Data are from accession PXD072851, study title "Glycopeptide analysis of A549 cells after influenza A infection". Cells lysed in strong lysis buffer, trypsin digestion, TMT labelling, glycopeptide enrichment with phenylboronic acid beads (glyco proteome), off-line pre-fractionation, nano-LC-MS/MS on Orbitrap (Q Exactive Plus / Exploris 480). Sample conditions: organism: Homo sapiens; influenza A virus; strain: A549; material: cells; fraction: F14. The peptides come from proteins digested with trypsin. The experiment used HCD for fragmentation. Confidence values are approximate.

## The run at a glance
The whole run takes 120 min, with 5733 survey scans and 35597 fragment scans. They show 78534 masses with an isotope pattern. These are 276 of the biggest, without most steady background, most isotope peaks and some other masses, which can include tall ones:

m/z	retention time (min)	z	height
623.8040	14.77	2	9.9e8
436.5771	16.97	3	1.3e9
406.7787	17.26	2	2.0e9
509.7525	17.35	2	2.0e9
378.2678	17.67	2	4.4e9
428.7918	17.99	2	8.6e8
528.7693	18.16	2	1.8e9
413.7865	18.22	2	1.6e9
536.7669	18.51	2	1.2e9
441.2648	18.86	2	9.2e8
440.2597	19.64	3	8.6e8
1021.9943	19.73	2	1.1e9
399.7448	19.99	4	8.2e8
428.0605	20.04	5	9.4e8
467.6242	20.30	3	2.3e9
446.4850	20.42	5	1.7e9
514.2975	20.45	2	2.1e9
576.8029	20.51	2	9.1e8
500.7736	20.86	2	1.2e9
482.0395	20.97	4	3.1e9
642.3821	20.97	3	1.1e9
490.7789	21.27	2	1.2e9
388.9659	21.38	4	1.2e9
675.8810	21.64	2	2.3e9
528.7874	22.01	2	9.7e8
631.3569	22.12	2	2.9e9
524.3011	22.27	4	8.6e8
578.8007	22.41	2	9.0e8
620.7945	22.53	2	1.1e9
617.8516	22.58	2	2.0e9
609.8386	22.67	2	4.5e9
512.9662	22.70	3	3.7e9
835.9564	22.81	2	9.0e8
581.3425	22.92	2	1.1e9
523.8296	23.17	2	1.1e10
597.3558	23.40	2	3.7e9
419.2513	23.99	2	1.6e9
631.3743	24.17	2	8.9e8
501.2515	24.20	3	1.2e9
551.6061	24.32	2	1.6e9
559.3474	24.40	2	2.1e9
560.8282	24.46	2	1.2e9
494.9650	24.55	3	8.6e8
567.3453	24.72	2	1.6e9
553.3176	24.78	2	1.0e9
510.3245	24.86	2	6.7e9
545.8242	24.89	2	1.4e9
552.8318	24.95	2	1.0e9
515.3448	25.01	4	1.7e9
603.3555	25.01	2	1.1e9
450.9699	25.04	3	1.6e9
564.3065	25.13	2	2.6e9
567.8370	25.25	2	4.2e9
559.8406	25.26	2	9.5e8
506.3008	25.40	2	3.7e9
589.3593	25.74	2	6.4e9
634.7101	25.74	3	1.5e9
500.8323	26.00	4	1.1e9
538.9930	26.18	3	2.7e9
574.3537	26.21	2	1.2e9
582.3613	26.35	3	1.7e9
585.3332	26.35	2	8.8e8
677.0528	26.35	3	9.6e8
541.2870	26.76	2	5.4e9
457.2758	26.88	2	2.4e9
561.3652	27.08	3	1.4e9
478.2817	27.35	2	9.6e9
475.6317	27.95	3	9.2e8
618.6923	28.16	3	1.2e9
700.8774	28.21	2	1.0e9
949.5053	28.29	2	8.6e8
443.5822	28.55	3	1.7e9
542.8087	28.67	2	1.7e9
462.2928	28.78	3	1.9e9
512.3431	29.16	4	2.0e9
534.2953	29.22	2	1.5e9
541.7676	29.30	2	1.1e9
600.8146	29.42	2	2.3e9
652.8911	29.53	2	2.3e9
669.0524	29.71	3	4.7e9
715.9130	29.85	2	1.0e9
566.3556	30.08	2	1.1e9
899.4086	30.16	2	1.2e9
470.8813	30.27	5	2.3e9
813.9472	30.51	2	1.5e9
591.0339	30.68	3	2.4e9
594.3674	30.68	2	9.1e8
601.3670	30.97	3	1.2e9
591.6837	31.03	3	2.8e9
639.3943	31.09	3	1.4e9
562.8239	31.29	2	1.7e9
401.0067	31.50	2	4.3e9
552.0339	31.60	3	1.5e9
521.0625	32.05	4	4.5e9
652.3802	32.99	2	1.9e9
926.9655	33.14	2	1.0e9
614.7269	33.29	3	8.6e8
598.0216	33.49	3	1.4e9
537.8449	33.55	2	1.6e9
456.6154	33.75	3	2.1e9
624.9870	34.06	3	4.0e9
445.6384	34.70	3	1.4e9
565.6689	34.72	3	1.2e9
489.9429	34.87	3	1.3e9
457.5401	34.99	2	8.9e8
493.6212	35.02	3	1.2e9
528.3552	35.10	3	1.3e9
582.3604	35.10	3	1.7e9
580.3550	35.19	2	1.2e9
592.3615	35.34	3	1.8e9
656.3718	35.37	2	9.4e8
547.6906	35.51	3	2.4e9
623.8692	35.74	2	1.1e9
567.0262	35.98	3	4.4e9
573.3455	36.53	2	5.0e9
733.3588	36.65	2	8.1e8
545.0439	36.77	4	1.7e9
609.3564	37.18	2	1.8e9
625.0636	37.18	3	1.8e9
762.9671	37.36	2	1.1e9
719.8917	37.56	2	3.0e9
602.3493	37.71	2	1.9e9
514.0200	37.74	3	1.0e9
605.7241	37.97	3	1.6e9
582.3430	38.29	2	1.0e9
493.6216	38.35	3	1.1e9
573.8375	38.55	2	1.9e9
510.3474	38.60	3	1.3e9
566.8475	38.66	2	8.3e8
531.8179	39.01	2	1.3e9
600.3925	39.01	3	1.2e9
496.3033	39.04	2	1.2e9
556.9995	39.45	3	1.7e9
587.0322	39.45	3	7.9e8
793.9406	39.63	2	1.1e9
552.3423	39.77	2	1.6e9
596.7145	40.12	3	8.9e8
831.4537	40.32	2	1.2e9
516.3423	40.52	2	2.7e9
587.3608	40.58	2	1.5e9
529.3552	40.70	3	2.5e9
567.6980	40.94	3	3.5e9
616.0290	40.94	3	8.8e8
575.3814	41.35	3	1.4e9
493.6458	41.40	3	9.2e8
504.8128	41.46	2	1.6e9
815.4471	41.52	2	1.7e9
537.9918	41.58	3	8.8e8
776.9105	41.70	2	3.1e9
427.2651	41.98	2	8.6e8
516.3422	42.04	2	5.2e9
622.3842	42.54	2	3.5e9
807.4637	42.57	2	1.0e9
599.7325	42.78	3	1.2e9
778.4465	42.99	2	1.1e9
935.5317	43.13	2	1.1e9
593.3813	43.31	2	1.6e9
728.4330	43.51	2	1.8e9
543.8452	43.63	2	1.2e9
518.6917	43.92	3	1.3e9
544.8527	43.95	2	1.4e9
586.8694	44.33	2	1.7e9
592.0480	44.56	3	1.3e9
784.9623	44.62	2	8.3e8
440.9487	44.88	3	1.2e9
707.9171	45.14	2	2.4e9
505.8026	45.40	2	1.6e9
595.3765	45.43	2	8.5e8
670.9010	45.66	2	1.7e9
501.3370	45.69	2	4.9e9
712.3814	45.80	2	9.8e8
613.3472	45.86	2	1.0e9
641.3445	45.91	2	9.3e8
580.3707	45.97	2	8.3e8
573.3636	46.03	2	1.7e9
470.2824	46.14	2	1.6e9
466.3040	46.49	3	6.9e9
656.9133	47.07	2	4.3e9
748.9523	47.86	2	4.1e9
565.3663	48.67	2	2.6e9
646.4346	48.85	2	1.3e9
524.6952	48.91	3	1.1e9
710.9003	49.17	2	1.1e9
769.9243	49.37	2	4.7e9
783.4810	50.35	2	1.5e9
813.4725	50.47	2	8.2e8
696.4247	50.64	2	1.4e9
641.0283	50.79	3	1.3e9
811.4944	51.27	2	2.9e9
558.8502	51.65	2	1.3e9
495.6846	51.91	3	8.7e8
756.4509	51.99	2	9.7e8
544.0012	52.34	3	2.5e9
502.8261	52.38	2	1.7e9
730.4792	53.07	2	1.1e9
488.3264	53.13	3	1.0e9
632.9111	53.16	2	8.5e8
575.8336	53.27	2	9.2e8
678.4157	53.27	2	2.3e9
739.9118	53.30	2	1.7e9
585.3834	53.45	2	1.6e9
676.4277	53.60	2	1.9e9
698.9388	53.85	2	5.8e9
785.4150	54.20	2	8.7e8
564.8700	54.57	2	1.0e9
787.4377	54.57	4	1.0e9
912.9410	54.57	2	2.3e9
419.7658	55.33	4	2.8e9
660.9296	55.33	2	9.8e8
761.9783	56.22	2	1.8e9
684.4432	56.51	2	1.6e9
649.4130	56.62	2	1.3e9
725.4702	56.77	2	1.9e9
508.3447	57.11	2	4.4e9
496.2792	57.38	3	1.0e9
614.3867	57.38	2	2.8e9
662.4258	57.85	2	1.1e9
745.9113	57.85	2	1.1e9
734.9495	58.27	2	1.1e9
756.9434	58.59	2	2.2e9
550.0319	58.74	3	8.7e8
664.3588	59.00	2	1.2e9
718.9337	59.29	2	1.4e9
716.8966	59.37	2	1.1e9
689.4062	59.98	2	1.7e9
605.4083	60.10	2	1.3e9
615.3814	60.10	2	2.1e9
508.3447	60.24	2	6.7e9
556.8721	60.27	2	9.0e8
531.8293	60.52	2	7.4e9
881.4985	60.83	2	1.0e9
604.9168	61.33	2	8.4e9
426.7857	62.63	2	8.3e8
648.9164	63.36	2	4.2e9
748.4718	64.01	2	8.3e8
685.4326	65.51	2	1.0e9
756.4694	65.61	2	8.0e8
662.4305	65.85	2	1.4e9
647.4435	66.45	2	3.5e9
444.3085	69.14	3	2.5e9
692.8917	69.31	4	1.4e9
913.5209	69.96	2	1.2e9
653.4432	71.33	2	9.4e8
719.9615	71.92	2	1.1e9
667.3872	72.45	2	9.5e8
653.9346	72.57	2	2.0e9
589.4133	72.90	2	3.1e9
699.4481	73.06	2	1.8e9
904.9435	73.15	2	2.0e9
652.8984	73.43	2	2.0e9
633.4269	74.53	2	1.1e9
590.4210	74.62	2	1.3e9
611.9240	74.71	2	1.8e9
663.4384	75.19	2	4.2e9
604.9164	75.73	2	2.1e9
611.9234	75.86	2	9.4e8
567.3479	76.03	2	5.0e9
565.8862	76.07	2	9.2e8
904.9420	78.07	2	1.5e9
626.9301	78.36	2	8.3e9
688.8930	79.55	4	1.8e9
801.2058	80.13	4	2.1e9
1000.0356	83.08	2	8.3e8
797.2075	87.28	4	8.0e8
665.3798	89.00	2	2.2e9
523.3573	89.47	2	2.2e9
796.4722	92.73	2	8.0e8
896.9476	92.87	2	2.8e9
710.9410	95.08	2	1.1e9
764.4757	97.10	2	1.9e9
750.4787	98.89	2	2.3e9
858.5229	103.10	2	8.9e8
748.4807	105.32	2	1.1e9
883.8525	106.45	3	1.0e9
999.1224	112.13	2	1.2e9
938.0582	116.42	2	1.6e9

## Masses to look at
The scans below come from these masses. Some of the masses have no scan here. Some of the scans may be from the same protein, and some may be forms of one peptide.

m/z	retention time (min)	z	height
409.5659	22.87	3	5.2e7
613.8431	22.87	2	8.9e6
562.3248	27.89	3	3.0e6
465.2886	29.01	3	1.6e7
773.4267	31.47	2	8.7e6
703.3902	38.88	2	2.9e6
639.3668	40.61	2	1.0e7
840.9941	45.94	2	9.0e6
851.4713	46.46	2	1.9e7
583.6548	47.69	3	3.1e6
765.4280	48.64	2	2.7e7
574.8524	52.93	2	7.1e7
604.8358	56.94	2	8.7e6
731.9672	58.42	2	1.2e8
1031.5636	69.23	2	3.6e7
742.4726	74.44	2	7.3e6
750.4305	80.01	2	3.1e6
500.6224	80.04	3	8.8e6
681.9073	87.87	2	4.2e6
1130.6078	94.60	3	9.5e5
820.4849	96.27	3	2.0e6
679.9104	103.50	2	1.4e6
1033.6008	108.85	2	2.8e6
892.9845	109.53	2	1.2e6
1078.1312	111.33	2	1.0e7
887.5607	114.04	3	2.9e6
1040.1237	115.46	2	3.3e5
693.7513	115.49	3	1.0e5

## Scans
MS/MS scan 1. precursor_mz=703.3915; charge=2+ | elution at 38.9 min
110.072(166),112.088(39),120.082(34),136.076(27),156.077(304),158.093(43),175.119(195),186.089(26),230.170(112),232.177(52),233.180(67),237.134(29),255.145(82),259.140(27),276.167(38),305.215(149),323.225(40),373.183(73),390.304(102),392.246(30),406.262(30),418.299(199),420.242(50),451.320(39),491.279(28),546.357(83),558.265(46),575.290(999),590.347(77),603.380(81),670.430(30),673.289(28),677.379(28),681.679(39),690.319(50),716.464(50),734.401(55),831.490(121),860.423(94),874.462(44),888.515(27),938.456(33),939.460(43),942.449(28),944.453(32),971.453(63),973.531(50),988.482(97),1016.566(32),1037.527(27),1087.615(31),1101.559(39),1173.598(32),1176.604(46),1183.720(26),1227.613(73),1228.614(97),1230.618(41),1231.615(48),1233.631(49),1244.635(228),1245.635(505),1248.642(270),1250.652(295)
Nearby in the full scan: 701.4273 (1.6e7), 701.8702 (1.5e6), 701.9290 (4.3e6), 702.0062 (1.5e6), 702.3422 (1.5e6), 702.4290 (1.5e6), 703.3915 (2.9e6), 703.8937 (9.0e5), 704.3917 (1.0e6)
Assigned peaks: 175.119 (y1 +R) | 276.167 (y2 +T) | 575.290 (y5 +GQN) | 690.319 (y6 +D) | 860.423 (y8 +GL) | 988.482 (y9 +Q) | 418.299 (b1 +[+304.2071]-L) | 546.357 (b2 +Q) | 603.380 (b3 +G) | 716.464 (b4 +L) | 831.490 (b5 +D) | 888.515 (b6 +G) | 1016.566 (b7 +Q) | 158.093 (y1-17) | 259.140 (y2-17) | 373.183 (y3-17) | 558.265 (y5-17) | 673.289 (y6-17) | 971.453 (y9-17) | 390.304 (a1) | 186.089 (internal QG) | 112.088 (imm. R-17) | 305.215 (intact tag)
Rank 1: [+304.2071]-LQGLDGQNTR
Confidence in the match: 0.99
From: Centrosomal protein CCDC61 (CCDC61, Q9Y6R9)

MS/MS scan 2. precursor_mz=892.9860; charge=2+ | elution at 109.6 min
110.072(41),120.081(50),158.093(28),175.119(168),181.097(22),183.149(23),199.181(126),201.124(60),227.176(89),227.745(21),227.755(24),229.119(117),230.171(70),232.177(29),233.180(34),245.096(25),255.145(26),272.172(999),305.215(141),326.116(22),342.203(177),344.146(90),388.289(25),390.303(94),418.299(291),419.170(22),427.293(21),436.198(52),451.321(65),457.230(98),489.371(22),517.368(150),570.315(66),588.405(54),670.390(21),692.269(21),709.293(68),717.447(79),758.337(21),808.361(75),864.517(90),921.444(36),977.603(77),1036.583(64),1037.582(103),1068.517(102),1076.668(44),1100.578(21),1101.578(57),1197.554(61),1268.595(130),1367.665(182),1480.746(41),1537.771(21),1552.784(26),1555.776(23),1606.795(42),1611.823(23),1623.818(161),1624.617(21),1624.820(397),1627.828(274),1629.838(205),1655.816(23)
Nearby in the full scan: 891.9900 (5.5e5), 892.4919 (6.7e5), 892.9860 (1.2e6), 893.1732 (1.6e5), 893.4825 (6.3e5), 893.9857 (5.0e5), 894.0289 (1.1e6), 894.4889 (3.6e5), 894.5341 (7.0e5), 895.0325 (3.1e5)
Assigned peaks: 175.119 (y1 +R) | 436.198 (y3 +C[+57.0215]T) | 709.293 (y6 +GSE) | 808.361 (y7 +V) | 921.444 (y8 +L) | 1068.517 (y9 +F) | 1197.554 (y10 +E) | 1268.595 (y11 +A) | 1367.665 (y12 +V) | 418.299 (b1 +[+304.2071]-L) | 517.368 (b2 +V) | 588.405 (b3 +A) | 717.447 (b4 +E) | 864.517 (b5 +F) | 977.603 (b6 +L) | 1076.668 (b7 +V) | 158.093 (y1-17) | 419.170 (y3-17) | 692.269 (y6-17) | 390.303 (a1) | 489.371 (a2) | 120.081 (imm. F) | 305.215 (intact tag)
Rank 1: [+304.2071]-LVAEFLVGSEC[+57.0215]TR
Confidence in the match: 0.99
From: 3'-5' exoribonuclease HELZ2 (HELZ2, Q9BYK8)

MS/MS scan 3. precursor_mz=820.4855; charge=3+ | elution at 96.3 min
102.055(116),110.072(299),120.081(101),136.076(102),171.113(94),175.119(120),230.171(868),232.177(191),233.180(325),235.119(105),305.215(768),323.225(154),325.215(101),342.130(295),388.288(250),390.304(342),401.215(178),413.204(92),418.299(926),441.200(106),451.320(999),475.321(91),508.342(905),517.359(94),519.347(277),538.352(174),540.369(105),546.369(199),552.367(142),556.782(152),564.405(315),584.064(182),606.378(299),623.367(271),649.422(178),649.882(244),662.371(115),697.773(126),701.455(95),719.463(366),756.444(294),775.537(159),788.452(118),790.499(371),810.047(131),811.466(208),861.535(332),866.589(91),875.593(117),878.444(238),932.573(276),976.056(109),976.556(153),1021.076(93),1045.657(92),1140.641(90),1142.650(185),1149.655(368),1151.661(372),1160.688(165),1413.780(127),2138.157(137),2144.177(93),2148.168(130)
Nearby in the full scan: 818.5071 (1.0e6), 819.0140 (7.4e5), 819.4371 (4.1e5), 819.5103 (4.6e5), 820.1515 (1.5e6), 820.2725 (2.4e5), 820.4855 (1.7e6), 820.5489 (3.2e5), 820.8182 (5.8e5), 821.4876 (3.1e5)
Assigned peaks: no assignments
Rank 1: no reliable match

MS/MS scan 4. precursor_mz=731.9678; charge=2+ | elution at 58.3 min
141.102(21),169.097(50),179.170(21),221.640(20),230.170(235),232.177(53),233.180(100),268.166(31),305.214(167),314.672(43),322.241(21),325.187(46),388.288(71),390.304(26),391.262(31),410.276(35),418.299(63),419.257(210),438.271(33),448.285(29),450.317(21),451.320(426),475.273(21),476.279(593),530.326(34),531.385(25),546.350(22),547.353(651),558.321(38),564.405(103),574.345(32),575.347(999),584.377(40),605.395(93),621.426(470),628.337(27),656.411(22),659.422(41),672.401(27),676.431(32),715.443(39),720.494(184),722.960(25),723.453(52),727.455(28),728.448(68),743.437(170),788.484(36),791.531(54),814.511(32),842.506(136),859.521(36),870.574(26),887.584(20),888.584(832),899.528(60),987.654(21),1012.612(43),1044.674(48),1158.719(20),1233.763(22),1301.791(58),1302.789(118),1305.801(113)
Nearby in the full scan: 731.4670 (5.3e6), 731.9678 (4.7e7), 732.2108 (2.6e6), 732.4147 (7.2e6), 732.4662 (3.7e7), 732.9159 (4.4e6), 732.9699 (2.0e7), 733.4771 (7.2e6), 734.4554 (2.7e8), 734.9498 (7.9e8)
Assigned peaks: 451.320 (y1 +K[+304.2071]) | 564.405 (y2 +L) | 621.426 (y3 +G) | 720.494 (y4 +V) | 791.531 (y5 +A) | 888.584 (y6 +P) | 987.654 (y7 +V) | 1044.674 (y8 +G) | 419.257 (b1 +[+304.2071]-N) | 476.279 (b2 +G) | 575.347 (b3 +V) | 672.401 (b4 +P) | 743.437 (b5 +A) | 842.506 (b6 +V) | 899.528 (b7 +G) | 1012.612 (b8 +L) | 558.321 (b3-17) | 391.262 (a1) | 448.285 (a2) | 547.353 (a3) | 715.443 (a5) | 814.511 (a6) | 722.960 (parent-18(2+)) | 723.453 (parent-17(2+)) | 141.102 (internal PA-28) | 169.097 (internal PA) | 268.166 (internal VPA) | 325.187 (internal GVPA) | 438.271 (internal PAVGL) | 305.214 (intact tag)
Rank 1: [+304.2071]-NGVPAVGLK[+304.2071]
Confidence in the match: 0.99
From: Coatomer subunit alpha (COPA, P53621)

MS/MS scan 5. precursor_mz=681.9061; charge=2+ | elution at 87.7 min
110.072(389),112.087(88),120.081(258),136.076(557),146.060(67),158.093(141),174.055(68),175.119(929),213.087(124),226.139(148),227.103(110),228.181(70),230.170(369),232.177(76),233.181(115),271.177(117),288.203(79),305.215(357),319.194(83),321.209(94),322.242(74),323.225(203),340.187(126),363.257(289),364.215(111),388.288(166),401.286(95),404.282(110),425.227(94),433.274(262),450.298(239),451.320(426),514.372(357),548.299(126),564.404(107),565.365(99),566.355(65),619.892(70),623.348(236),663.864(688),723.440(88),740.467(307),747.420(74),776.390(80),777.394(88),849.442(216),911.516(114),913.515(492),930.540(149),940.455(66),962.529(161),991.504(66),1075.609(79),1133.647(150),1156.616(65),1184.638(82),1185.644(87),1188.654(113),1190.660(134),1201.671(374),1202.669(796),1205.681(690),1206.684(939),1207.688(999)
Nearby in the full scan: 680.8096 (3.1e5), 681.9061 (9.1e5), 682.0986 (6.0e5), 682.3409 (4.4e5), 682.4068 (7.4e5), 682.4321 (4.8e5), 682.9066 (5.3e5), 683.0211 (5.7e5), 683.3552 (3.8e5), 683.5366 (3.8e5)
Assigned peaks: 175.119 (y1 +R) | 288.203 (y2 +L) | 401.286 (y3 +L) | 514.372 (y4 +L) | 740.467 (y6 +PE) | 930.540 (y7 +W[+3.9949]) | 433.274 (b1 +[+304.2071]-Q) | 623.348 (b2 +W[+3.9949]) | 849.442 (b4 +PE) | 962.529 (b5 +L) | 1075.609 (b6 +L) | 158.093 (y1-17) | 271.177 (y2-17) | 723.440 (y6-17) | 913.515 (y7-17) | 340.187 (internal PEL) | 566.355 (internal PELLL) | 112.087 (imm. R-17) | 305.215 (intact tag)
Rank 1: [+304.2071]-QW[+3.9949]PELLLR
Confidence in the match: 0.90
From: Putative FERM domain-containing protein FRMD8P1 (FRMD8P1, Q9BZ68) (or a close relative)

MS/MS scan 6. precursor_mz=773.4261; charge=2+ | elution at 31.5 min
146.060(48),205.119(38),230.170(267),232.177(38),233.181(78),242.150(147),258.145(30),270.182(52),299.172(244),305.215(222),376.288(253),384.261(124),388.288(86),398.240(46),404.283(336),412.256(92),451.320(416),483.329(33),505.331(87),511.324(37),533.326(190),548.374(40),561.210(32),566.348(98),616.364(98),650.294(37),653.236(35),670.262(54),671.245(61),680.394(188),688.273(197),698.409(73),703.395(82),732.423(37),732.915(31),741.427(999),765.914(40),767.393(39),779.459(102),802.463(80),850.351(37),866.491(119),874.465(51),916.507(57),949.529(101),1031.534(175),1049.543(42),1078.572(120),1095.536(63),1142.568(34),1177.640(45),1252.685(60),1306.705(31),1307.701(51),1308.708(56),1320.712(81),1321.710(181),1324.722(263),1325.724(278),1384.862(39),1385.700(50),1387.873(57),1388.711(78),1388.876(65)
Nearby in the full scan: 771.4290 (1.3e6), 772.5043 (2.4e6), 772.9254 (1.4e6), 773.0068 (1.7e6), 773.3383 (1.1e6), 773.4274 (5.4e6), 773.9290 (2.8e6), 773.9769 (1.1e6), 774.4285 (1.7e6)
Assigned peaks: 451.320 (y1 +K[+304.2071]) | 566.348 (y2 +D) | 680.394 (y3 +N) | 779.459 (y4 +V) | 866.491 (y5 +S) | 1142.568 (y7 +EM[+15.9949]) | 404.283 (b1 +[+304.2071]-V) | 533.326 (b2 +E) | 767.393 (b4 +M[+15.9949]S) | 1095.536 (b7 +VND) | 949.529 (y6-64) | 1078.572 (y7-64) | 616.364 (b3-64) | 703.395 (b4-64) | 802.463 (b5-64) | 916.507 (b6-64) | 1031.534 (b7-64) | 376.288 (a1) | 505.331 (a2) | 741.427 (parent-64(2+)) | 305.215 (intact tag)
Rank 1: [+304.2071]-VEM[+15.9949]SVNDK[+304.2071]
Confidence in the match: 0.99
From: tRNA (guanine(27)-N(2))-dimethyltransferase (TRMT1L, Q7Z2T5)

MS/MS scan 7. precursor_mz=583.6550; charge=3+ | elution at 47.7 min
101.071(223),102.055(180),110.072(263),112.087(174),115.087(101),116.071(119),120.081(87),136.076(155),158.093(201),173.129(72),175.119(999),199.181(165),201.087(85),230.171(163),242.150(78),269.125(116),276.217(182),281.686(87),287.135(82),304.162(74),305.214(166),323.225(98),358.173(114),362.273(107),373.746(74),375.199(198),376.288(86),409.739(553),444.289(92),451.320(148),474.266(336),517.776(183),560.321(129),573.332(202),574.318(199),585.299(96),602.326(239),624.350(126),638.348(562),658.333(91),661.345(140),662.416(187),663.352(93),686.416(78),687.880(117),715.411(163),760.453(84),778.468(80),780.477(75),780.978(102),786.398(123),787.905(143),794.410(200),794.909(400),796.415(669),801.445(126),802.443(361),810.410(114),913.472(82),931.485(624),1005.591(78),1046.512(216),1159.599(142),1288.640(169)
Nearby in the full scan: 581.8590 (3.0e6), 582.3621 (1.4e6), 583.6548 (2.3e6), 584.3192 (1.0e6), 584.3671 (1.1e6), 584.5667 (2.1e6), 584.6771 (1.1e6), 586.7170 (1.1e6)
Assigned peaks: 175.119 (y1 +R) | 304.162 (y2 +E) | 375.199 (y3 +A) | 474.266 (y4 +V) | 602.326 (y5 +Q) | 715.411 (y6 +L) | 802.443 (y7 +S) | 931.485 (y8 +E) | 1046.512 (y9 +D) | 1159.599 (y10 +L) | 1288.640 (y11 +E) | 409.739 (b4(2+)) | 517.776 (b6(2+) +ES) | 574.318 (b7(2+) +L) | 638.348 (b8(2+) +Q) | 687.880 (b9(2+) +V) | 158.093 (y1-17) | 287.135 (y2-17) | 358.173 (y3-17) | 585.299 (y5-17) | 913.472 (y8-18) | 573.332 (b2-17) | 686.416 (b3-17) | 801.445 (b4-17) | 201.087 (internal AE) | 242.150 (internal LQ) | 101.071 (imm. Q) | 102.055 (imm. E) | 112.087 (imm. R-17) | 305.214 (intact tag)
Rank 1: [+304.2071]-RELDESLQVAER
Confidence in the match: 0.99
From: Clusterin (CLU, P10909)

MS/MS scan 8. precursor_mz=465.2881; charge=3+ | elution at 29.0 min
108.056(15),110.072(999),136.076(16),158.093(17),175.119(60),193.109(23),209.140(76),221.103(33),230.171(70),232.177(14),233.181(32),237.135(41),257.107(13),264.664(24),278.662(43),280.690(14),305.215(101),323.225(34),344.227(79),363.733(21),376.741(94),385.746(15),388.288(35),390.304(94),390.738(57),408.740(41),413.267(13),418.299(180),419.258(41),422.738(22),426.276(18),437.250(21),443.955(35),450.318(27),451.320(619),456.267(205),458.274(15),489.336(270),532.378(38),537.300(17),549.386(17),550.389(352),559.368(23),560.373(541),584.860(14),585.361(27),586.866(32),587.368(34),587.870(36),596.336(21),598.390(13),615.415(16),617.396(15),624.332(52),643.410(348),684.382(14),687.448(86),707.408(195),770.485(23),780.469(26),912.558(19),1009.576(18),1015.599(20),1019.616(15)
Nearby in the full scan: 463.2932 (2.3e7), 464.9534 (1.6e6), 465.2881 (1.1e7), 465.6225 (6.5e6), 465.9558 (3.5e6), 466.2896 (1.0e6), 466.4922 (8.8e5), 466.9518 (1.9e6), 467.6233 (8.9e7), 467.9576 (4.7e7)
Assigned peaks: 451.320 (y1 +K[+304.2071]) | 550.389 (y2 +V) | 687.448 (y3 +H) | 344.227 (y3(2+)) | 418.299 (b1 +[+304.2071]-I) | 489.336 (b2 +A) | 560.373 (b3 +A) | 707.408 (b4 +M[+15.9949]) | 422.738 (b5(2+) +H) | 770.485 (y4-64) | 912.558 (y6-64) | 643.410 (b4-64) | 780.469 (b5-64) | 390.304 (a1) | 532.378 (a3) | 443.955 (parent-64(3+)) | 209.140 (internal HV-28) | 237.135 (internal HV) | 110.072 (imm. H) | 305.215 (intact tag)
Rank 1: [+304.2071]-IAAM[+15.9949]HVK[+304.2071]
Confidence in the match: 0.99
From: Poly(A) polymerase alpha (PAPOLA, P51003)

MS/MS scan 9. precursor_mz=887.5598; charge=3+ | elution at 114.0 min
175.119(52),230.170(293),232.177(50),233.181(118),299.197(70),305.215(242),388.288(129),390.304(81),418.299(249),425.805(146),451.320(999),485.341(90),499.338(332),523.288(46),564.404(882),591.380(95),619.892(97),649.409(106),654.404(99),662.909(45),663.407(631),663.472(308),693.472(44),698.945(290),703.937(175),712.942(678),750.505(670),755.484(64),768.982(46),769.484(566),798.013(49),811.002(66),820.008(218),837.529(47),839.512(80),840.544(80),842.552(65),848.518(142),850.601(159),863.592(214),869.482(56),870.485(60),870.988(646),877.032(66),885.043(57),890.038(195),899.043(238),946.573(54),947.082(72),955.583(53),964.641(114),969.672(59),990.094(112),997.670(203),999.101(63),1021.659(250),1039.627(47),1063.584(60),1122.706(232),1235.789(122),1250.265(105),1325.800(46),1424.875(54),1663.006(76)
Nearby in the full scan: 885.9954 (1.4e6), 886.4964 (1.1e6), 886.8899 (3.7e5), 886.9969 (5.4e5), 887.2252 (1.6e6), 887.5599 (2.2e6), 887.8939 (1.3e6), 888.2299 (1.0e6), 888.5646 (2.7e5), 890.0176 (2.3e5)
Assigned peaks: 451.320 (y1 +K[+304.2071]) | 564.404 (y2 +L) | 663.472 (y3 +V) | 750.505 (y4 +S) | 863.592 (y5 +L) | 964.641 (y6 +T) | 1021.659 (y7 +G) | 1122.706 (y8 +T) | 1235.789 (y9 +L) | 1663.006 (y14) | 418.299 (b1 +[+304.2071]-L) | 850.601 (b2 +K[+304.2071]) | 425.805 (b2(2+)) | 997.670 (b3 +F) | 499.338 (b3(2+)) | 591.380 (b5(2+) +PS) | 619.892 (b6(2+) +G) | 1325.800 (b7 +S) | 663.407 (b7(2+)) | 1424.875 (b8 +V) | 712.942 (b8(2+)) | 769.484 (b9(2+) +L) | 820.008 (b10(2+) +T) | 848.518 (b11(2+) +G) | 899.043 (b12(2+) +T) | 955.583 (b13(2+) +L) | 999.101 (b14(2+) +S) | 654.404 (b7-18(2+)) | 703.937 (b8-18(2+)) | 811.002 (b10-18(2+)) | 839.512 (b11-18(2+)) | 890.038 (b12-18(2+)) | 946.573 (b13-18(2+)) | 990.094 (b14-18(2+)) | 1039.627 (b15-18(2+)) | 390.304 (a1) | 969.672 (a3) | 305.215 (intact tag) | 947.082 (b13-18(2+)+i)
Rank 1: [+304.2071]-LK[+304.2071]FPSGSVLTGTLSVLK[+304.2071] at M+1
Confidence in the match: 0.99
From: Tubulin-specific chaperone E (TBCE, Q15813)

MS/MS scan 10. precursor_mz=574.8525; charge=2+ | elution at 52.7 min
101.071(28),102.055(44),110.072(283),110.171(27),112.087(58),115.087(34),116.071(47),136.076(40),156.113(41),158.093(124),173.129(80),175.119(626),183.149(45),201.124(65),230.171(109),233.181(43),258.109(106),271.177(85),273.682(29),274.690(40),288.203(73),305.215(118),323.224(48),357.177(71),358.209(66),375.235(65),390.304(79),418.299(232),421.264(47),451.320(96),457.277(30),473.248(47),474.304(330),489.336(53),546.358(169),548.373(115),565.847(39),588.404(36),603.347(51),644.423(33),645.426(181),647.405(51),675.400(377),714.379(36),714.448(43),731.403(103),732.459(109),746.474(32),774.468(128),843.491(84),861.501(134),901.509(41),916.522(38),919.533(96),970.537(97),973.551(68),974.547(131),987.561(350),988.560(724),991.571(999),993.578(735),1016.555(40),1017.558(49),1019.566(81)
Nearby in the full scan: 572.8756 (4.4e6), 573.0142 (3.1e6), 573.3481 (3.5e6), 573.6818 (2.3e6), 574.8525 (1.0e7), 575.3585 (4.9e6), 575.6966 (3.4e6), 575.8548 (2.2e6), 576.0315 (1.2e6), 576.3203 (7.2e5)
Assigned peaks: 175.119 (y1 +R) | 288.203 (y2 +L) | 375.235 (y3 +S) | 474.304 (y4 +V) | 603.347 (y5 +E) | 731.403 (y6 +Q) | 418.299 (b1 +[+304.2071]-L) | 546.358 (b2 +Q) | 675.400 (b3 +E) | 774.468 (b4 +V) | 861.501 (b5 +S) | 158.093 (y1-17) | 271.177 (y2-17) | 358.209 (y3-17) | 457.277 (y4-17) | 714.379 (y6-17) | 843.491 (b5-18) | 390.304 (a1) | 647.405 (a3) | 746.474 (a4) | 565.847 (parent-18(2+)) | 357.177 (internal QEV) | 101.071 (imm. Q) | 102.055 (imm. E) | 112.087 (imm. R-17) | 305.215 (intact tag)
Rank 1: [+304.2071]-LQEVSLR
Confidence in the match: 0.99
From: Tubulin-specific chaperone E (TBCE, Q15813) (or a close relative)

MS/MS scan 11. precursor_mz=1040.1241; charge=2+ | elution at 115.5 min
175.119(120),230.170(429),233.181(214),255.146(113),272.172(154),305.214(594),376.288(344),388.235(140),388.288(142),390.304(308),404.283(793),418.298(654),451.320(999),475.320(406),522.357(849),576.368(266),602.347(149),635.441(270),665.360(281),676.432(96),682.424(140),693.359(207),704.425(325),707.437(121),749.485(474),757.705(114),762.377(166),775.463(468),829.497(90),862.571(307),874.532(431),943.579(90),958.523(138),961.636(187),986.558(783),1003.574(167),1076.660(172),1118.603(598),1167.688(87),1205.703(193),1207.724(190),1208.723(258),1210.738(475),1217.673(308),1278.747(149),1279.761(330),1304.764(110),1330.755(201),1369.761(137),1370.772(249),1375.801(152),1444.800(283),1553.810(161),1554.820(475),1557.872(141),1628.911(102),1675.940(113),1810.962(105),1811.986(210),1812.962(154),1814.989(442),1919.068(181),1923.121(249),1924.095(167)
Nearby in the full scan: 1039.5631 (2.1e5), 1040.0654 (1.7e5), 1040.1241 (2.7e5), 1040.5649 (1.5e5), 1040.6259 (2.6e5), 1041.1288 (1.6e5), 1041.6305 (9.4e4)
Assigned peaks: 451.320 (y1 +K[+304.2071]) | 522.357 (y2 +A) | 635.441 (y3 +I) | 749.485 (y4 +N) | 862.571 (y5 +L) | 961.636 (y6 +V) | 1076.660 (y7 +D) | 1205.703 (y8 +E) | 1304.764 (y9 +V) | 1375.801 (y10 +A) | 1675.940 (y13 +ATQ) | 404.283 (b1 +[+304.2071]-V) | 475.320 (b2 +A) | 576.368 (b3 +T) | 704.425 (b4 +Q) | 775.463 (b5 +A) | 874.532 (b6 +V) | 1003.574 (b7 +E) | 1118.603 (b8 +D) | 1217.673 (b9 +V) | 1330.755 (b10 +L) | 1444.800 (b11 +N) | 1557.872 (b12 +I) | 1628.911 (b13 +A) | 986.558 (b7-17) | 376.288 (a1) | 676.432 (a4) | 305.214 (intact tag)
Rank 1: [+304.2071]-VATQAVEDVLNIAK[+304.2071]
Confidence in the match: 0.99
From: NAD kinase 2, mitochondrial (NADK2, Q4G0N4)

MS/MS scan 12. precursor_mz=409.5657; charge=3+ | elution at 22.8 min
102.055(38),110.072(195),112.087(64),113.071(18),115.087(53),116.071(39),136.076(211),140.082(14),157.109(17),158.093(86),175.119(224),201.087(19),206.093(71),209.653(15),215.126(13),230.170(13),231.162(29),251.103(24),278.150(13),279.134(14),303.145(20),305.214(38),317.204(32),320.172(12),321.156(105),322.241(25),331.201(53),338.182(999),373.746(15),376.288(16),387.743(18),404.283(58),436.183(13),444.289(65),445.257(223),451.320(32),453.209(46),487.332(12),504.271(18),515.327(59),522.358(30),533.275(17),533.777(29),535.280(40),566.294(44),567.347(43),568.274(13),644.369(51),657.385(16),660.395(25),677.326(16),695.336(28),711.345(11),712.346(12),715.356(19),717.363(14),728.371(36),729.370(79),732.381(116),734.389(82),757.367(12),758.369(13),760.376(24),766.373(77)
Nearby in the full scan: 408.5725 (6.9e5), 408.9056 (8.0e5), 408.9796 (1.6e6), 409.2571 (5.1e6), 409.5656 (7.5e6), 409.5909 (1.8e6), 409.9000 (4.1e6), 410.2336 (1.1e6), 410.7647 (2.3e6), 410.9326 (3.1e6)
Assigned peaks: 175.119 (y1 +R) | 338.182 (y2 +Y) | 453.209 (y3 +D) | 566.294 (y4 +L) | 695.336 (y5 +E) | 766.373 (y6 +A) | 231.162 (b1(2+) +[+304.2071]-R) | 331.201 (b3(2+) +AE) | 387.743 (b4(2+) +L) | 445.257 (b5(2+) +D) | 157.109 (y1-18) | 158.093 (y1-17) | 320.172 (y2-18) | 321.156 (y2-17) | 436.183 (y3-17) | 677.326 (y5-18) | 515.327 (b2-17) | 644.369 (b3-17) | 201.087 (internal AE) | 102.055 (imm. E) | 112.087 (imm. R-17) | 136.076 (imm. Y) | 305.214 (intact tag)
Rank 1: [+304.2071]-RAELDYR
Confidence in the match: 0.99
From: Tubulin-specific chaperone E (TBCE, Q15813)

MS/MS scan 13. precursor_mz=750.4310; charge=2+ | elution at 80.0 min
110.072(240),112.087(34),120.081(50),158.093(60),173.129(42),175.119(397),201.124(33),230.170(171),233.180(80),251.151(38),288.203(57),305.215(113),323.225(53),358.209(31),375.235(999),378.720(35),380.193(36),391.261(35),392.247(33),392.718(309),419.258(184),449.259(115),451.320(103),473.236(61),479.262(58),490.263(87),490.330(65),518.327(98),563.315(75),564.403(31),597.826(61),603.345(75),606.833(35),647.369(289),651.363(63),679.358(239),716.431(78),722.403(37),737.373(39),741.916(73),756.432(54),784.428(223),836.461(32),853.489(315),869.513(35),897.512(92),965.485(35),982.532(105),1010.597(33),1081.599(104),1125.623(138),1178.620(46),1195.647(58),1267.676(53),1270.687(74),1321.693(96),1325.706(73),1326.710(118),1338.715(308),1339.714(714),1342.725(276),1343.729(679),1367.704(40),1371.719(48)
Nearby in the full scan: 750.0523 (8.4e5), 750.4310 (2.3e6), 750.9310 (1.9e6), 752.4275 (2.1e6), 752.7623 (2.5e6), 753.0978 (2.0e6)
Assigned peaks: 175.119 (y1 +R) | 288.203 (y2 +L) | 375.235 (y3 +S) | 490.263 (y4 +D) | 603.345 (y5 +I) | 716.431 (y6 +I) | 853.489 (y7 +H) | 982.532 (y8 +E) | 1081.599 (y9 +V) | 419.258 (b1 +[+304.2071]-N) | 518.327 (b2 +V) | 647.369 (b3 +E) | 784.428 (b4 +H) | 897.512 (b5 +I) | 449.259 (b5(2+)) | 1010.597 (b6 +I) | 1125.623 (b7 +D) | 563.315 (b7(2+)) | 606.833 (b8(2+) +S) | 158.093 (y1-17) | 358.209 (y3-17) | 473.236 (y4-17) | 836.461 (y7-17) | 597.826 (b8-18(2+)) | 391.261 (a1) | 490.330 (a2) | 756.432 (a4) | 869.513 (a5) | 741.916 (parent-17(2+)) | 173.129 (internal SL-28) | 201.124 (internal SL) | 251.151 (internal HI) | 380.193 (internal EHI) | 479.262 (internal VEHI) | 110.072 (imm. H) | 112.087 (imm. R-17) | 305.215 (intact tag)
Rank 1: [+304.2071]-NVEHIIDSLR
Confidence in the match: 0.99
From: NAD kinase 2, mitochondrial (NADK2, Q4G0N4)

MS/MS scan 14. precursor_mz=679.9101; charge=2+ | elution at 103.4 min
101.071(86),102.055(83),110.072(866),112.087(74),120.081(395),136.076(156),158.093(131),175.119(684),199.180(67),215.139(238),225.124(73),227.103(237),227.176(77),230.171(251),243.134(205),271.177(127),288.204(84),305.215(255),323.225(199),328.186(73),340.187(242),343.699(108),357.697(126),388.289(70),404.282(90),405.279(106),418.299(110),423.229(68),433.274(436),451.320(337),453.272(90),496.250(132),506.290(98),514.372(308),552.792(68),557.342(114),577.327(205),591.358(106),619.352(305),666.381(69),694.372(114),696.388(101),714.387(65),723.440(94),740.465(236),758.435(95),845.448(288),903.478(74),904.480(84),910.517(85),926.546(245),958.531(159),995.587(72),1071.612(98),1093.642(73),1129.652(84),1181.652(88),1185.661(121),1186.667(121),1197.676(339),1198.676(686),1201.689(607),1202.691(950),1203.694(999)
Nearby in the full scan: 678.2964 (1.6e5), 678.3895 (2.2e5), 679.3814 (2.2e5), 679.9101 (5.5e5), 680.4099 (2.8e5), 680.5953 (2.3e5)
Against scan 5, this peptide measures about 3.99 Da lighter. Recurring here: that scan's b1, y1, y2, y4 and y6. Shifted by that mass: scan 5's b2 to 619.352, b4 to 845.448, b5 to 958.531, b6 to 1071.612, y7 to 926.546.
Assigned peaks: 175.119 (y1 +R) | 288.204 (y2 +L) | 514.372 (y4 +LL) | 740.465 (y6 +PE) | 926.546 (y7 +W) | 433.274 (b1 +[+304.2071]-Q) | 619.352 (b2 +W) | 845.448 (b4 +PE) | 958.531 (b5 +L) | 1071.612 (b6 +L) | 158.093 (y1-17) | 271.177 (y2-17) | 723.440 (y6-17) | 405.279 (a1) | 591.358 (a2) | 340.187 (internal PEL) | 453.272 (internal PELL) | 101.071 (imm. Q) | 102.055 (imm. E) | 112.087 (imm. R-17) | 305.215 (intact tag)
Rank 1: [+304.2071]-QWPELLLR
Confidence in the match: 0.99
From: Putative FERM domain-containing protein FRMD8P1 (FRMD8P1, Q9BZ68) (or a close relative)

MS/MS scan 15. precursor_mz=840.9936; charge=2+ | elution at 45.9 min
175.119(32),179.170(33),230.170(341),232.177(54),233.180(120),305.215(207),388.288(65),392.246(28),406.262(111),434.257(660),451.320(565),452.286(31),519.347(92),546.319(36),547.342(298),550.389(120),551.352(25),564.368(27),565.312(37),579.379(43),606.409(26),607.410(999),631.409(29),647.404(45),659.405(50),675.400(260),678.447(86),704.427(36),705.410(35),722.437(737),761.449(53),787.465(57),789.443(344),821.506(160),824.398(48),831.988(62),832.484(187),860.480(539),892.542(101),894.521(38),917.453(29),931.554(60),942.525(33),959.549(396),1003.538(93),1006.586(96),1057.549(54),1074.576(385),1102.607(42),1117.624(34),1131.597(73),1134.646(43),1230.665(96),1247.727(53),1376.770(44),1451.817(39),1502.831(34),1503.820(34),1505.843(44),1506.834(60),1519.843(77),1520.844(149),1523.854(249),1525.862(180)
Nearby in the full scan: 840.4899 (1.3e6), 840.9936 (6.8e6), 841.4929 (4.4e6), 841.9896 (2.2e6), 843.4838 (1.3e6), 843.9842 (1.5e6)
Assigned peaks: 451.320 (y1 +K[+304.2071]) | 550.389 (y2 +V) | 607.410 (y3 +G) | 722.437 (y4 +N[+0.9840]) | 821.506 (y5 +V) | 892.542 (y6 +A) | 1006.586 (y7 +N) | 1134.646 (y8 +Q) | 1247.727 (y9 +I) | 434.257 (b1 +[+304.2071]-E) | 547.342 (b2 +I) | 675.400 (b3 +Q) | 789.443 (b4 +N) | 860.480 (b5 +A) | 959.549 (b6 +V) | 1074.576 (b7 +N[+0.9840]) | 1131.597 (b8 +G) | 1230.665 (b9 +V) | 704.427 (y4-18) | 705.410 (y4-17) | 1117.624 (y8-17) | 942.525 (b6-17) | 1057.549 (b7-17) | 406.262 (a1) | 519.347 (a2) | 647.404 (a3) | 761.449 (a4) | 931.554 (a6) | 831.988 (parent-18(2+)) | 832.484 (parent-17(2+)) | 305.215 (intact tag)
Rank 1: [+304.2071]-EIQNAVN[+0.9840]GVK[+304.2071]
Confidence in the match: 0.99
From: Clusterin (CLU, P10909)

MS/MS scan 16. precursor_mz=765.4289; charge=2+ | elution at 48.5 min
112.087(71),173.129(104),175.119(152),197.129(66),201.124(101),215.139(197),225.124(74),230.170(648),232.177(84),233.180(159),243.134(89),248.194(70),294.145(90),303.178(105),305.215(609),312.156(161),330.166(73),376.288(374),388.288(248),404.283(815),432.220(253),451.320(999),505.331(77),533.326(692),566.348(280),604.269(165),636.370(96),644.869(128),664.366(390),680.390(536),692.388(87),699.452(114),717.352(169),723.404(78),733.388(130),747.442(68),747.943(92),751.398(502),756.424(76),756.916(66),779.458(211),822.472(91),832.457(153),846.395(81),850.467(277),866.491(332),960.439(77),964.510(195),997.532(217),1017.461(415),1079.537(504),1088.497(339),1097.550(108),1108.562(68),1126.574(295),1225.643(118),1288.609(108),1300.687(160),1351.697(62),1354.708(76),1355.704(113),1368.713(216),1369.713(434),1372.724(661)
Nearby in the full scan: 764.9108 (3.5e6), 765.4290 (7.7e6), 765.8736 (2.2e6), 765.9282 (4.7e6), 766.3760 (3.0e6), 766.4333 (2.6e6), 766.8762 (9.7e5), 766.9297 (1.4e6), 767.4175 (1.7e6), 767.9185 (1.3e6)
Relative to scan 6, the neutral mass is about 15.99 Da lighter. Shared peaks include scan 6's b1, b2, y1, y2, y3, y4 and y5. Shifted by that mass: scan 6's b4 to 751.398, b7 to 1079.537, y7 to 1126.574.
Assigned peaks: 451.320 (y1 +K[+304.2071]) | 566.348 (y2 +D) | 680.390 (y3 +N) | 779.458 (y4 +V) | 866.491 (y5 +S) | 997.532 (y6 +M) | 1126.574 (y7 +E) | 404.283 (b1 +[+304.2071]-V) | 533.326 (b2 +E) | 664.366 (b3 +M) | 751.398 (b4 +S) | 850.467 (b5 +V) | 964.510 (b6 +N) | 1079.537 (b7 +D) | 1108.562 (y7-18) | 733.388 (b4-18) | 832.457 (b5-18) | 376.288 (a1) | 505.331 (a2) | 636.370 (a3) | 723.404 (a4) | 822.472 (a5) | 756.424 (parent-18(2+)) | 756.916 (parent-17(2+)) | 305.215 (intact tag)
Rank 1: [+304.2071]-VEMSVNDK[+304.2071]
Confidence in the match: 0.99
From: tRNA (guanine(27)-N(2))-dimethyltransferase (TRMT1L, Q7Z2T5)

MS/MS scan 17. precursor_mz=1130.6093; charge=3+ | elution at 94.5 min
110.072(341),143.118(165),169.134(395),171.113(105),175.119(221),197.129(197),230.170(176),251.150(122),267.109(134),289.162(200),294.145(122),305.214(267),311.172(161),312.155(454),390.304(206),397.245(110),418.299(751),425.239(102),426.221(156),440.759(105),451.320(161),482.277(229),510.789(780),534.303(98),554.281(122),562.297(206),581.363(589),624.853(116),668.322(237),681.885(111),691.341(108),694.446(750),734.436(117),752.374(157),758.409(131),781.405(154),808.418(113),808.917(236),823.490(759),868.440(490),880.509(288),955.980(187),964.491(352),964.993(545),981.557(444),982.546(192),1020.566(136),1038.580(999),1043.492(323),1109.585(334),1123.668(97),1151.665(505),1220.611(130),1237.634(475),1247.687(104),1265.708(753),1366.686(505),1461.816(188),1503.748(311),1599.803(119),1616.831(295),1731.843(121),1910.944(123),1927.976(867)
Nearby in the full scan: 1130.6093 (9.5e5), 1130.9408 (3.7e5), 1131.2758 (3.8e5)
Assigned peaks: 175.119 (y1 +R) | 289.162 (y2 +N) | 426.221 (y3 +H) | 554.281 (y4 +Q) | 668.322 (y5 +N) | 781.405 (y6 +L) | 868.440 (y7 +S) | 1109.585 (y9 +QL) | 1237.634 (y10 +Q) | 1366.686 (y11 +E) | 1503.748 (y12 +H) | 752.374 (y12(2+)) | 1616.831 (y13 +L) | 808.917 (y13(2+)) | 1731.843 (y14 +D) | 1927.976 (y16 +PV) | 964.491 (y16(2+)) | 418.299 (b1 +[+304.2071]-L) | 581.363 (b2 +Y) | 694.446 (b3 +L) | 823.490 (b4 +E) | 880.509 (b5 +G) | 981.557 (b6 +T) | 1038.580 (b7 +G) | 1151.665 (b8 +I) | 1265.708 (b9 +N) | 1461.816 (b11 +PV) | 1220.611 (y10-17) | 1599.803 (y13-17) | 1910.944 (y16-17) | 955.980 (y16-17(2+)) | 1020.566 (b7-18) | 1247.687 (b9-18) | 390.304 (a1) | 1123.668 (a8) | 143.118 (internal GI-28) | 169.134 (internal PV-28) | 171.113 (internal GI) | 197.129 (internal PV) | 251.150 (internal LH) | 267.109 (internal HE) | 311.172 (internal NPV) | 312.155 (internal PVD) | 425.239 (internal PVDL) | 562.297 (internal PVDLH) | 691.341 (internal PVDLHE) | 110.072 (imm. H) | 305.214 (intact tag) | 964.993 (y16(2+)+i)
Rank 1: [+304.2071]-LYLEGTGINPVPVDLHEQQLSLNQHNR at M+1
Confidence in the match: 0.99
From: NAD kinase 2, mitochondrial (NADK2, Q4G0N4)

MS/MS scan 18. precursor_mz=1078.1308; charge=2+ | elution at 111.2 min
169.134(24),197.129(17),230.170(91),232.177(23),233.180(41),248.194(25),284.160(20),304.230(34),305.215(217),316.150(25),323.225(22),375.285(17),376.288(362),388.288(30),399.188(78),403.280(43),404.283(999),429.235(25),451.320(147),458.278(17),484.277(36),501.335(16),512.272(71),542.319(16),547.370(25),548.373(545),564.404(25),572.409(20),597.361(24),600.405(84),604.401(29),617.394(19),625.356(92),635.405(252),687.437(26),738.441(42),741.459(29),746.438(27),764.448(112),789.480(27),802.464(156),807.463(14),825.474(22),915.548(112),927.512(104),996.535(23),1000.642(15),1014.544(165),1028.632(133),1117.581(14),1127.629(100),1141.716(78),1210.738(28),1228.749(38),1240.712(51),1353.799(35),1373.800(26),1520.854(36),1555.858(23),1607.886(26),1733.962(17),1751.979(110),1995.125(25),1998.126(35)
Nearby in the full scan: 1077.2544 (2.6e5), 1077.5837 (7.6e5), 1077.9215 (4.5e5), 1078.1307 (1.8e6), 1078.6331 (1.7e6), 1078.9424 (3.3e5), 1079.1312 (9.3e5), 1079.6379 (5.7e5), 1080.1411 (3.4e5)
Assigned peaks: 451.320 (y1 +K[+304.2071]) | 548.373 (y2 +P) | 635.405 (y3 +S) | 764.448 (y4 +E) | 927.512 (y5 +Y) | 1014.544 (y6 +S) | 1127.629 (y7 +L) | 1240.712 (y8 +L) | 1353.799 (y9 +L) | 1555.858 (y11 +SD) | 1751.979 (y13 +PV) | 404.283 (b1 +[+304.2071]-V) | 501.335 (b2 +P) | 600.405 (b3 +V) | 687.437 (b4 +S) | 802.464 (b5 +D) | 915.548 (b6 +L) | 1028.632 (b7 +L) | 1141.716 (b8 +L) | 1228.749 (b9 +S) | 1520.854 (b11 +YE) | 1607.886 (b12 +S) | 617.394 (y3-18) | 746.438 (y4-18) | 996.535 (y6-18) | 1733.962 (y13-18) | 1210.738 (b9-18) | 1373.800 (b10-18) | 376.288 (a1) | 572.409 (a3) | 1000.642 (a7) | 169.134 (internal PV-28) | 197.129 (internal PV) | 284.160 (internal PVS) | 316.150 (internal SDL) | 399.188 (internal PVSD) | 429.235 (internal SDLL) | 512.272 (internal PVSDL) | 625.356 (internal PVSDLL) | 305.215 (intact tag)
Rank 1: [+304.2071]-VPVSDLLLSYESPK[+304.2071]
Confidence in the match: 0.99
From: Tubulin-specific chaperone E (TBCE, Q15813)

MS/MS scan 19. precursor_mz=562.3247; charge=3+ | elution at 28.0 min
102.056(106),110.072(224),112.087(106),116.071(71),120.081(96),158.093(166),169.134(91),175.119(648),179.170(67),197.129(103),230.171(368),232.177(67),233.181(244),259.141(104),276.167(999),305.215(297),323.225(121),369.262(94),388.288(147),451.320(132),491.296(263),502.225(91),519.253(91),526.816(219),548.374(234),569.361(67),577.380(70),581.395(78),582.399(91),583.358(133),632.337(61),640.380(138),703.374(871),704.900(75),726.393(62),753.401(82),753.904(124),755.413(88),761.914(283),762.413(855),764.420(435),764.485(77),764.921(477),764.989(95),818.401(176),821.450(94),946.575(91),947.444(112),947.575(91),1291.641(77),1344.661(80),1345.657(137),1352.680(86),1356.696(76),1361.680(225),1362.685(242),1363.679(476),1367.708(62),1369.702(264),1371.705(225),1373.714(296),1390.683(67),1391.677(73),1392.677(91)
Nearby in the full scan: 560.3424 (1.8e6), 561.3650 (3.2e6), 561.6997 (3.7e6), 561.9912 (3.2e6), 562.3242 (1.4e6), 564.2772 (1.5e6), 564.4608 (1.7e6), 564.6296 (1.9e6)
Assigned peaks: 175.119 (y1 +R) | 276.167 (y2 +T) | 519.253 (y4 +NE) | 632.337 (y5 +L) | 703.374 (y6 +A) | 818.401 (y7 +D) | 947.444 (y8 +E) | 369.262 (b1(2+) +[+304.2071]-K[+304.2071]) | 491.296 (b3(2+) +ED) | 526.816 (b4(2+) +A) | 583.358 (b5(2+) +L) | 640.380 (b6(2+) +N) | 704.900 (b7(2+) +E) | 158.093 (y1-17) | 259.141 (y2-17) | 502.225 (y4-17) | 102.056 (imm. E) | 112.087 (imm. R-17) | 305.215 (intact tag)
Rank 1: [+304.2071]-K[+304.2071]EDALNETR at M+1
Confidence in the match: 0.99
From: Clusterin (CLU, P10909)

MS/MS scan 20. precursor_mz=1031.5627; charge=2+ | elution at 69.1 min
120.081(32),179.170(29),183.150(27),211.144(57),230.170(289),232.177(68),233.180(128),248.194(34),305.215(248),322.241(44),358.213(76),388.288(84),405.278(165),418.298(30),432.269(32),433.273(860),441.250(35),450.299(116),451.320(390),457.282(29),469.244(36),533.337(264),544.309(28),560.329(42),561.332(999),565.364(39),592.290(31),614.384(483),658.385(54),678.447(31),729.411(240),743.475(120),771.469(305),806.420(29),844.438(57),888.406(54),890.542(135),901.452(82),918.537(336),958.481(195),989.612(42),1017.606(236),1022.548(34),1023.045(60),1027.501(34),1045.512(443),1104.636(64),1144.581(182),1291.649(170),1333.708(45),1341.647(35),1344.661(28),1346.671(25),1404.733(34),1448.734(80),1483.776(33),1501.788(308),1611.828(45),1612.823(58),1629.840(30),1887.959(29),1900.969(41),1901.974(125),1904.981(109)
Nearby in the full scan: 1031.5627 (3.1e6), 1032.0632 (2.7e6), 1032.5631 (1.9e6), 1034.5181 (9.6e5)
Assigned peaks: 451.320 (y1 +K[+304.2071]) | 614.384 (y2 +Y) | 729.411 (y3 +D) | 844.438 (y4 +D) | 901.452 (y5 +G) | 958.481 (y6 +G) | 1045.512 (y7 +S) | 1144.581 (y8 +V) | 1291.649 (y9 +F) | 1404.733 (y10 +L) | 1501.788 (y11 +P) | 1629.840 (y12 +Q) | 433.273 (b1 +[+304.2071]-Q) | 561.332 (b2 +Q) | 658.385 (b3 +P) | 771.469 (b4 +L) | 918.537 (b5 +F) | 1017.606 (b6 +V) | 1104.636 (b7 +S) | 1333.708 (b10 +GGD) | 1448.734 (b11 +D) | 1027.501 (y7-18) | 1483.776 (y11-18) | 1612.823 (y12-17) | 806.420 (y12-18(2+)) | 544.309 (b2-17) | 405.278 (a1) | 533.337 (a2) | 743.475 (a4) | 890.542 (a5) | 989.612 (a6) | 1022.548 (parent-18(2+)) | 1023.045 (parent-17(2+)) | 183.150 (internal PL-28) | 211.144 (internal PL) | 358.213 (internal PLF) | 457.282 (internal PLFV) | 120.081 (imm. F) | 305.215 (intact tag)
Rank 1: [+304.2071]-QQPLFVSGGDDYK[+304.2071]
Confidence in the match: 0.99
From: Coatomer subunit alpha (COPA, P53621)

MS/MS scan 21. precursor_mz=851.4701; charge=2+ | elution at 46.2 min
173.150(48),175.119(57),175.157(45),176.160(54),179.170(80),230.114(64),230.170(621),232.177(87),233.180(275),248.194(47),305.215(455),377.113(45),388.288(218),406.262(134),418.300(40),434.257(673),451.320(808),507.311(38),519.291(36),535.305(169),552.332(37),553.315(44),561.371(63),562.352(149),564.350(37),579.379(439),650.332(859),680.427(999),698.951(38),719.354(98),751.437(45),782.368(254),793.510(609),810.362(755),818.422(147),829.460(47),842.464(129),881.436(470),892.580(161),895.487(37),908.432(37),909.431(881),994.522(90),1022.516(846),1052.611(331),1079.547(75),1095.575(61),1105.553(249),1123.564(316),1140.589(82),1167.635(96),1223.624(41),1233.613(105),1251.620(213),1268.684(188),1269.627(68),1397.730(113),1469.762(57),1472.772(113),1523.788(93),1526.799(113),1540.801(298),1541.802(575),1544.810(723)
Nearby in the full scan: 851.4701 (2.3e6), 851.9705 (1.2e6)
Assigned peaks: 451.320 (y1 +K[+304.2071]) | 579.379 (y2 +Q) | 680.427 (y3 +T) | 793.510 (y4 +L) | 892.580 (y5 +V) | 1052.611 (y6 +C[+57.0215]) | 1167.635 (y7 +D) | 1268.684 (y8 +T) | 434.257 (b1 +[+304.2071]-E) | 535.305 (b2 +T) | 650.332 (b3 +D) | 810.362 (b4 +C[+57.0215]) | 909.431 (b5 +V) | 1022.516 (b6 +L) | 1123.564 (b7 +T) | 1251.620 (b8 +Q) | 561.371 (y2-18) | 562.352 (y2-17) | 1105.553 (b7-18) | 1233.613 (b8-18) | 406.262 (a1) | 507.311 (a2) | 782.368 (a4) | 881.436 (a5) | 994.522 (a6) | 1095.575 (a7) | 1223.624 (a8) | 842.464 (parent-18(2+)) | 230.114 (internal TQ) | 377.113 (internal TDC[+57.0215]) | 305.215 (intact tag)
Rank 1: [+304.2071]-ETDC[+57.0215]VLTQK[+304.2071]
Confidence in the match: 0.99
From: Poly(A) polymerase alpha (PAPOLA, P51003)

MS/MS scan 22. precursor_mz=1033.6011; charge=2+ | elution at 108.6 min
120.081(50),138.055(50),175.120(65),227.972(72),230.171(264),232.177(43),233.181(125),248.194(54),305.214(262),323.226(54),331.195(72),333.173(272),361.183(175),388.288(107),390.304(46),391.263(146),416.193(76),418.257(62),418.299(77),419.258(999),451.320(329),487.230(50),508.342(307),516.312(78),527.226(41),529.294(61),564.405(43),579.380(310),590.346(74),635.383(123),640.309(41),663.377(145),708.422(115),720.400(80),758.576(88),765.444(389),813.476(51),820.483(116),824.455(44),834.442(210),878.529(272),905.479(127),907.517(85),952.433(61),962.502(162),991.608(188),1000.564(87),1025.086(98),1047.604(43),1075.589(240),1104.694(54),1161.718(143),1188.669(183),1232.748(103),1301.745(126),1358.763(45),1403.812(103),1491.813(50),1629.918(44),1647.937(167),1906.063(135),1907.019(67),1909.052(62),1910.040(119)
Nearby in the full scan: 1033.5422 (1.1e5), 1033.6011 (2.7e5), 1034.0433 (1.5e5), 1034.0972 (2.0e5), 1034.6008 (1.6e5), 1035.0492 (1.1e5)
Assigned peaks: 451.320 (y1 +K[+304.2071]) | 508.342 (y2 +G) | 579.380 (y3 +A) | 708.422 (y4 +E) | 765.444 (y5 +G) | 878.529 (y6 +L) | 991.608 (y7 +L) | 1104.694 (y8 +L) | 1161.718 (y9 +G) | 1232.748 (y10 +A) | 1403.812 (y12 +GN) | 1647.937 (y14 +PF) | 419.258 (b1 +[+304.2071]-N) | 516.312 (b2 +P) | 663.377 (b3 +F) | 720.400 (b4 +G) | 834.442 (b5 +N) | 905.479 (b6 +A) | 962.502 (b7 +G) | 1075.589 (b8 +L) | 1188.669 (b9 +L) | 1301.745 (b10 +L) | 1358.763 (b11 +G) | 1629.918 (y14-18) | 391.263 (a1) | 635.383 (a3) | 1025.086 (parent-17(2+)) | 416.193 (internal PFGN) | 487.230 (internal PFGNA) | 120.081 (imm. F) | 305.214 (intact tag)
Rank 1: [+304.2071]-NPFGNAGLLLGEAGK[+304.2071]
Confidence in the match: 0.99
From: Very long-chain specific acyl-CoA dehydrogenase, mitochondrial (ACADVL, P49748)

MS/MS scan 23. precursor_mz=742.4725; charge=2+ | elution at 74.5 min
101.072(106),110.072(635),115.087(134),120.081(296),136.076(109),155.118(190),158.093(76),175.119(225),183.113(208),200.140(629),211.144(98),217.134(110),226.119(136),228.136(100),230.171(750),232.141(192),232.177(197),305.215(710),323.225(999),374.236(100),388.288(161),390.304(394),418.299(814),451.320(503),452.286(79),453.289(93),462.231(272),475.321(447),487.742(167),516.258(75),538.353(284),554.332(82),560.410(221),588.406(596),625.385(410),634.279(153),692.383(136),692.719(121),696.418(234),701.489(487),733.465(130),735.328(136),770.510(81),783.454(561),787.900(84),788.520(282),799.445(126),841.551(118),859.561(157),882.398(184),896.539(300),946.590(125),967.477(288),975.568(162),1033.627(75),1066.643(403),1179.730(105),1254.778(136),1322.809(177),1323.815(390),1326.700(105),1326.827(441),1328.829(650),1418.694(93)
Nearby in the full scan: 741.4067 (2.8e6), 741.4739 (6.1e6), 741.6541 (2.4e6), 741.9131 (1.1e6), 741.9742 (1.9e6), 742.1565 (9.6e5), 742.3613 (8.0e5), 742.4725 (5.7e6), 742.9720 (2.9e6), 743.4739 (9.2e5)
Assigned peaks: 451.320 (y1 +K[+304.2071]) | 538.353 (y2 +S) | 625.385 (y3 +S) | 696.418 (y4 +A) | 783.454 (y5 +S) | 896.539 (y6 +L) | 1066.643 (y8 +GL) | 418.299 (b1 +[+304.2071]-I) | 475.321 (b2 +G) | 588.406 (b3 +L) | 701.489 (b4 +L) | 788.520 (b5 +S) | 859.561 (b6 +A) | 946.590 (b7 +S) | 1033.627 (b8 +S) | 770.510 (b5-18) | 841.551 (b6-18) | 390.304 (a1) | 560.410 (a3) | 733.465 (parent-18(2+)) | 305.215 (intact tag)
Rank 1: [+304.2071]-IGLLSASSK[+304.2071]
Confidence in the match: 0.99
From: N-acetyltransferase ESCO2 (ESCO2, Q56NI9)

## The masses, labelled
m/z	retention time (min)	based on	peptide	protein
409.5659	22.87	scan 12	[+304.2071]-RAELDYR	TBCE
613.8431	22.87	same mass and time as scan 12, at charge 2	[+304.2071]-RAELDYR	TBCE
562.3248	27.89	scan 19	[+304.2071]-K[+304.2071]EDALNETR at M+1	CLU
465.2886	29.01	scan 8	[+304.2071]-IAAM[+15.9949]HVK[+304.2071]	PAPOLA
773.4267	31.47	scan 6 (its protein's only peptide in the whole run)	[+304.2071]-VEM[+15.9949]SVNDK[+304.2071]	TRMT1L (rests on one peptide)
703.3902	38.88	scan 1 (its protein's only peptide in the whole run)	[+304.2071]-LQGLDGQNTR	CCDC61 (rests on one peptide)
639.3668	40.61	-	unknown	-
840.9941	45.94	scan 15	[+304.2071]-EIQNAVN[+0.9840]GVK[+304.2071]	CLU
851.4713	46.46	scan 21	[+304.2071]-ETDC[+57.0215]VLTQK[+304.2071]	PAPOLA
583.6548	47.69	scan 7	[+304.2071]-RELDESLQVAER	CLU
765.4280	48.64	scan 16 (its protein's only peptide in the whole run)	[+304.2071]-VEMSVNDK[+304.2071]	TRMT1L (rests on one peptide)
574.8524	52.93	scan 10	[+304.2071]-LQEVSLR	TBCE (or a close relative)
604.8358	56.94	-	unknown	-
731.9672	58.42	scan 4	[+304.2071]-NGVPAVGLK[+304.2071]	COPA
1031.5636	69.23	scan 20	[+304.2071]-QQPLFVSGGDDYK[+304.2071]	COPA
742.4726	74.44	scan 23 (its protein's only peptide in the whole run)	[+304.2071]-IGLLSASSK[+304.2071]	ESCO2 (rests on one peptide)
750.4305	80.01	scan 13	[+304.2071]-NVEHIIDSLR	NADK2
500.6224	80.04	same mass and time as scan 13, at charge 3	[+304.2071]-NVEHIIDSLR	NADK2
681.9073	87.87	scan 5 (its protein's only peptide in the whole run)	[+304.2071]-QW[+3.9949]PELLLR	FRMD8P1 (or a close relative) (rests on one peptide)
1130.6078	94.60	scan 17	[+304.2071]-LYLEGTGINPVPVDLHEQQLSLNQHNR at M+1	NADK2
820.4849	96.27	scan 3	unknown	-
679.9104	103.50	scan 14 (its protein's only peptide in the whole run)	[+304.2071]-QWPELLLR	FRMD8P1 (or a close relative) (rests on one peptide)
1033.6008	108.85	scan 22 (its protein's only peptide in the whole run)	[+304.2071]-NPFGNAGLLLGEAGK[+304.2071]	ACADVL (rests on one peptide)
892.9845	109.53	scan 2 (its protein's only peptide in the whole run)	[+304.2071]-LVAEFLVGSEC[+57.0215]TR	HELZ2 (rests on one peptide)
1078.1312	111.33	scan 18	[+304.2071]-VPVSDLLLSYESPK[+304.2071]	TBCE
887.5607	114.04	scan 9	[+304.2071]-LK[+304.2071]FPSGSVLTGTLSVLK[+304.2071] at M+1	TBCE
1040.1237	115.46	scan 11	[+304.2071]-VATQAVEDVLNIAK[+304.2071]	NADK2
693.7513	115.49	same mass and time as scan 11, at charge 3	[+304.2071]-VATQAVEDVLNIAK[+304.2071]	NADK2

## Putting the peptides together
- Scans 4 and 20: 2 peptides of Coatomer subunit alpha (COPA, P53621). These scans cover residues 62-74 and 994-1002 of its 1224 residues.
- Scans 7, 15 and 19: 3 peptides of Clusterin (CLU, P10909). These scans cover residues 45-54, 81-89 and 325-336 of its 449 residues.
- Scans 8 and 21: 2 peptides of Poly(A) polymerase alpha (PAPOLA, P51003). These scans cover residues 33-41 and 483-489 of its 745 residues.
- Scans 9, 10, 12 and 18: 4 peptides of Tubulin-specific chaperone E (TBCE, Q15813). These scans cover residues 129-135, 191-207, 380-386 and 484-497 of its 527 residues. 1 of the peptides could also come from a close relative.
- Scans 11, 13 and 17: 3 peptides of NAD kinase 2, mitochondrial (NADK2, Q4G0N4). These scans cover residues 121-130, 224-250 and 326-339 of its 442 residues.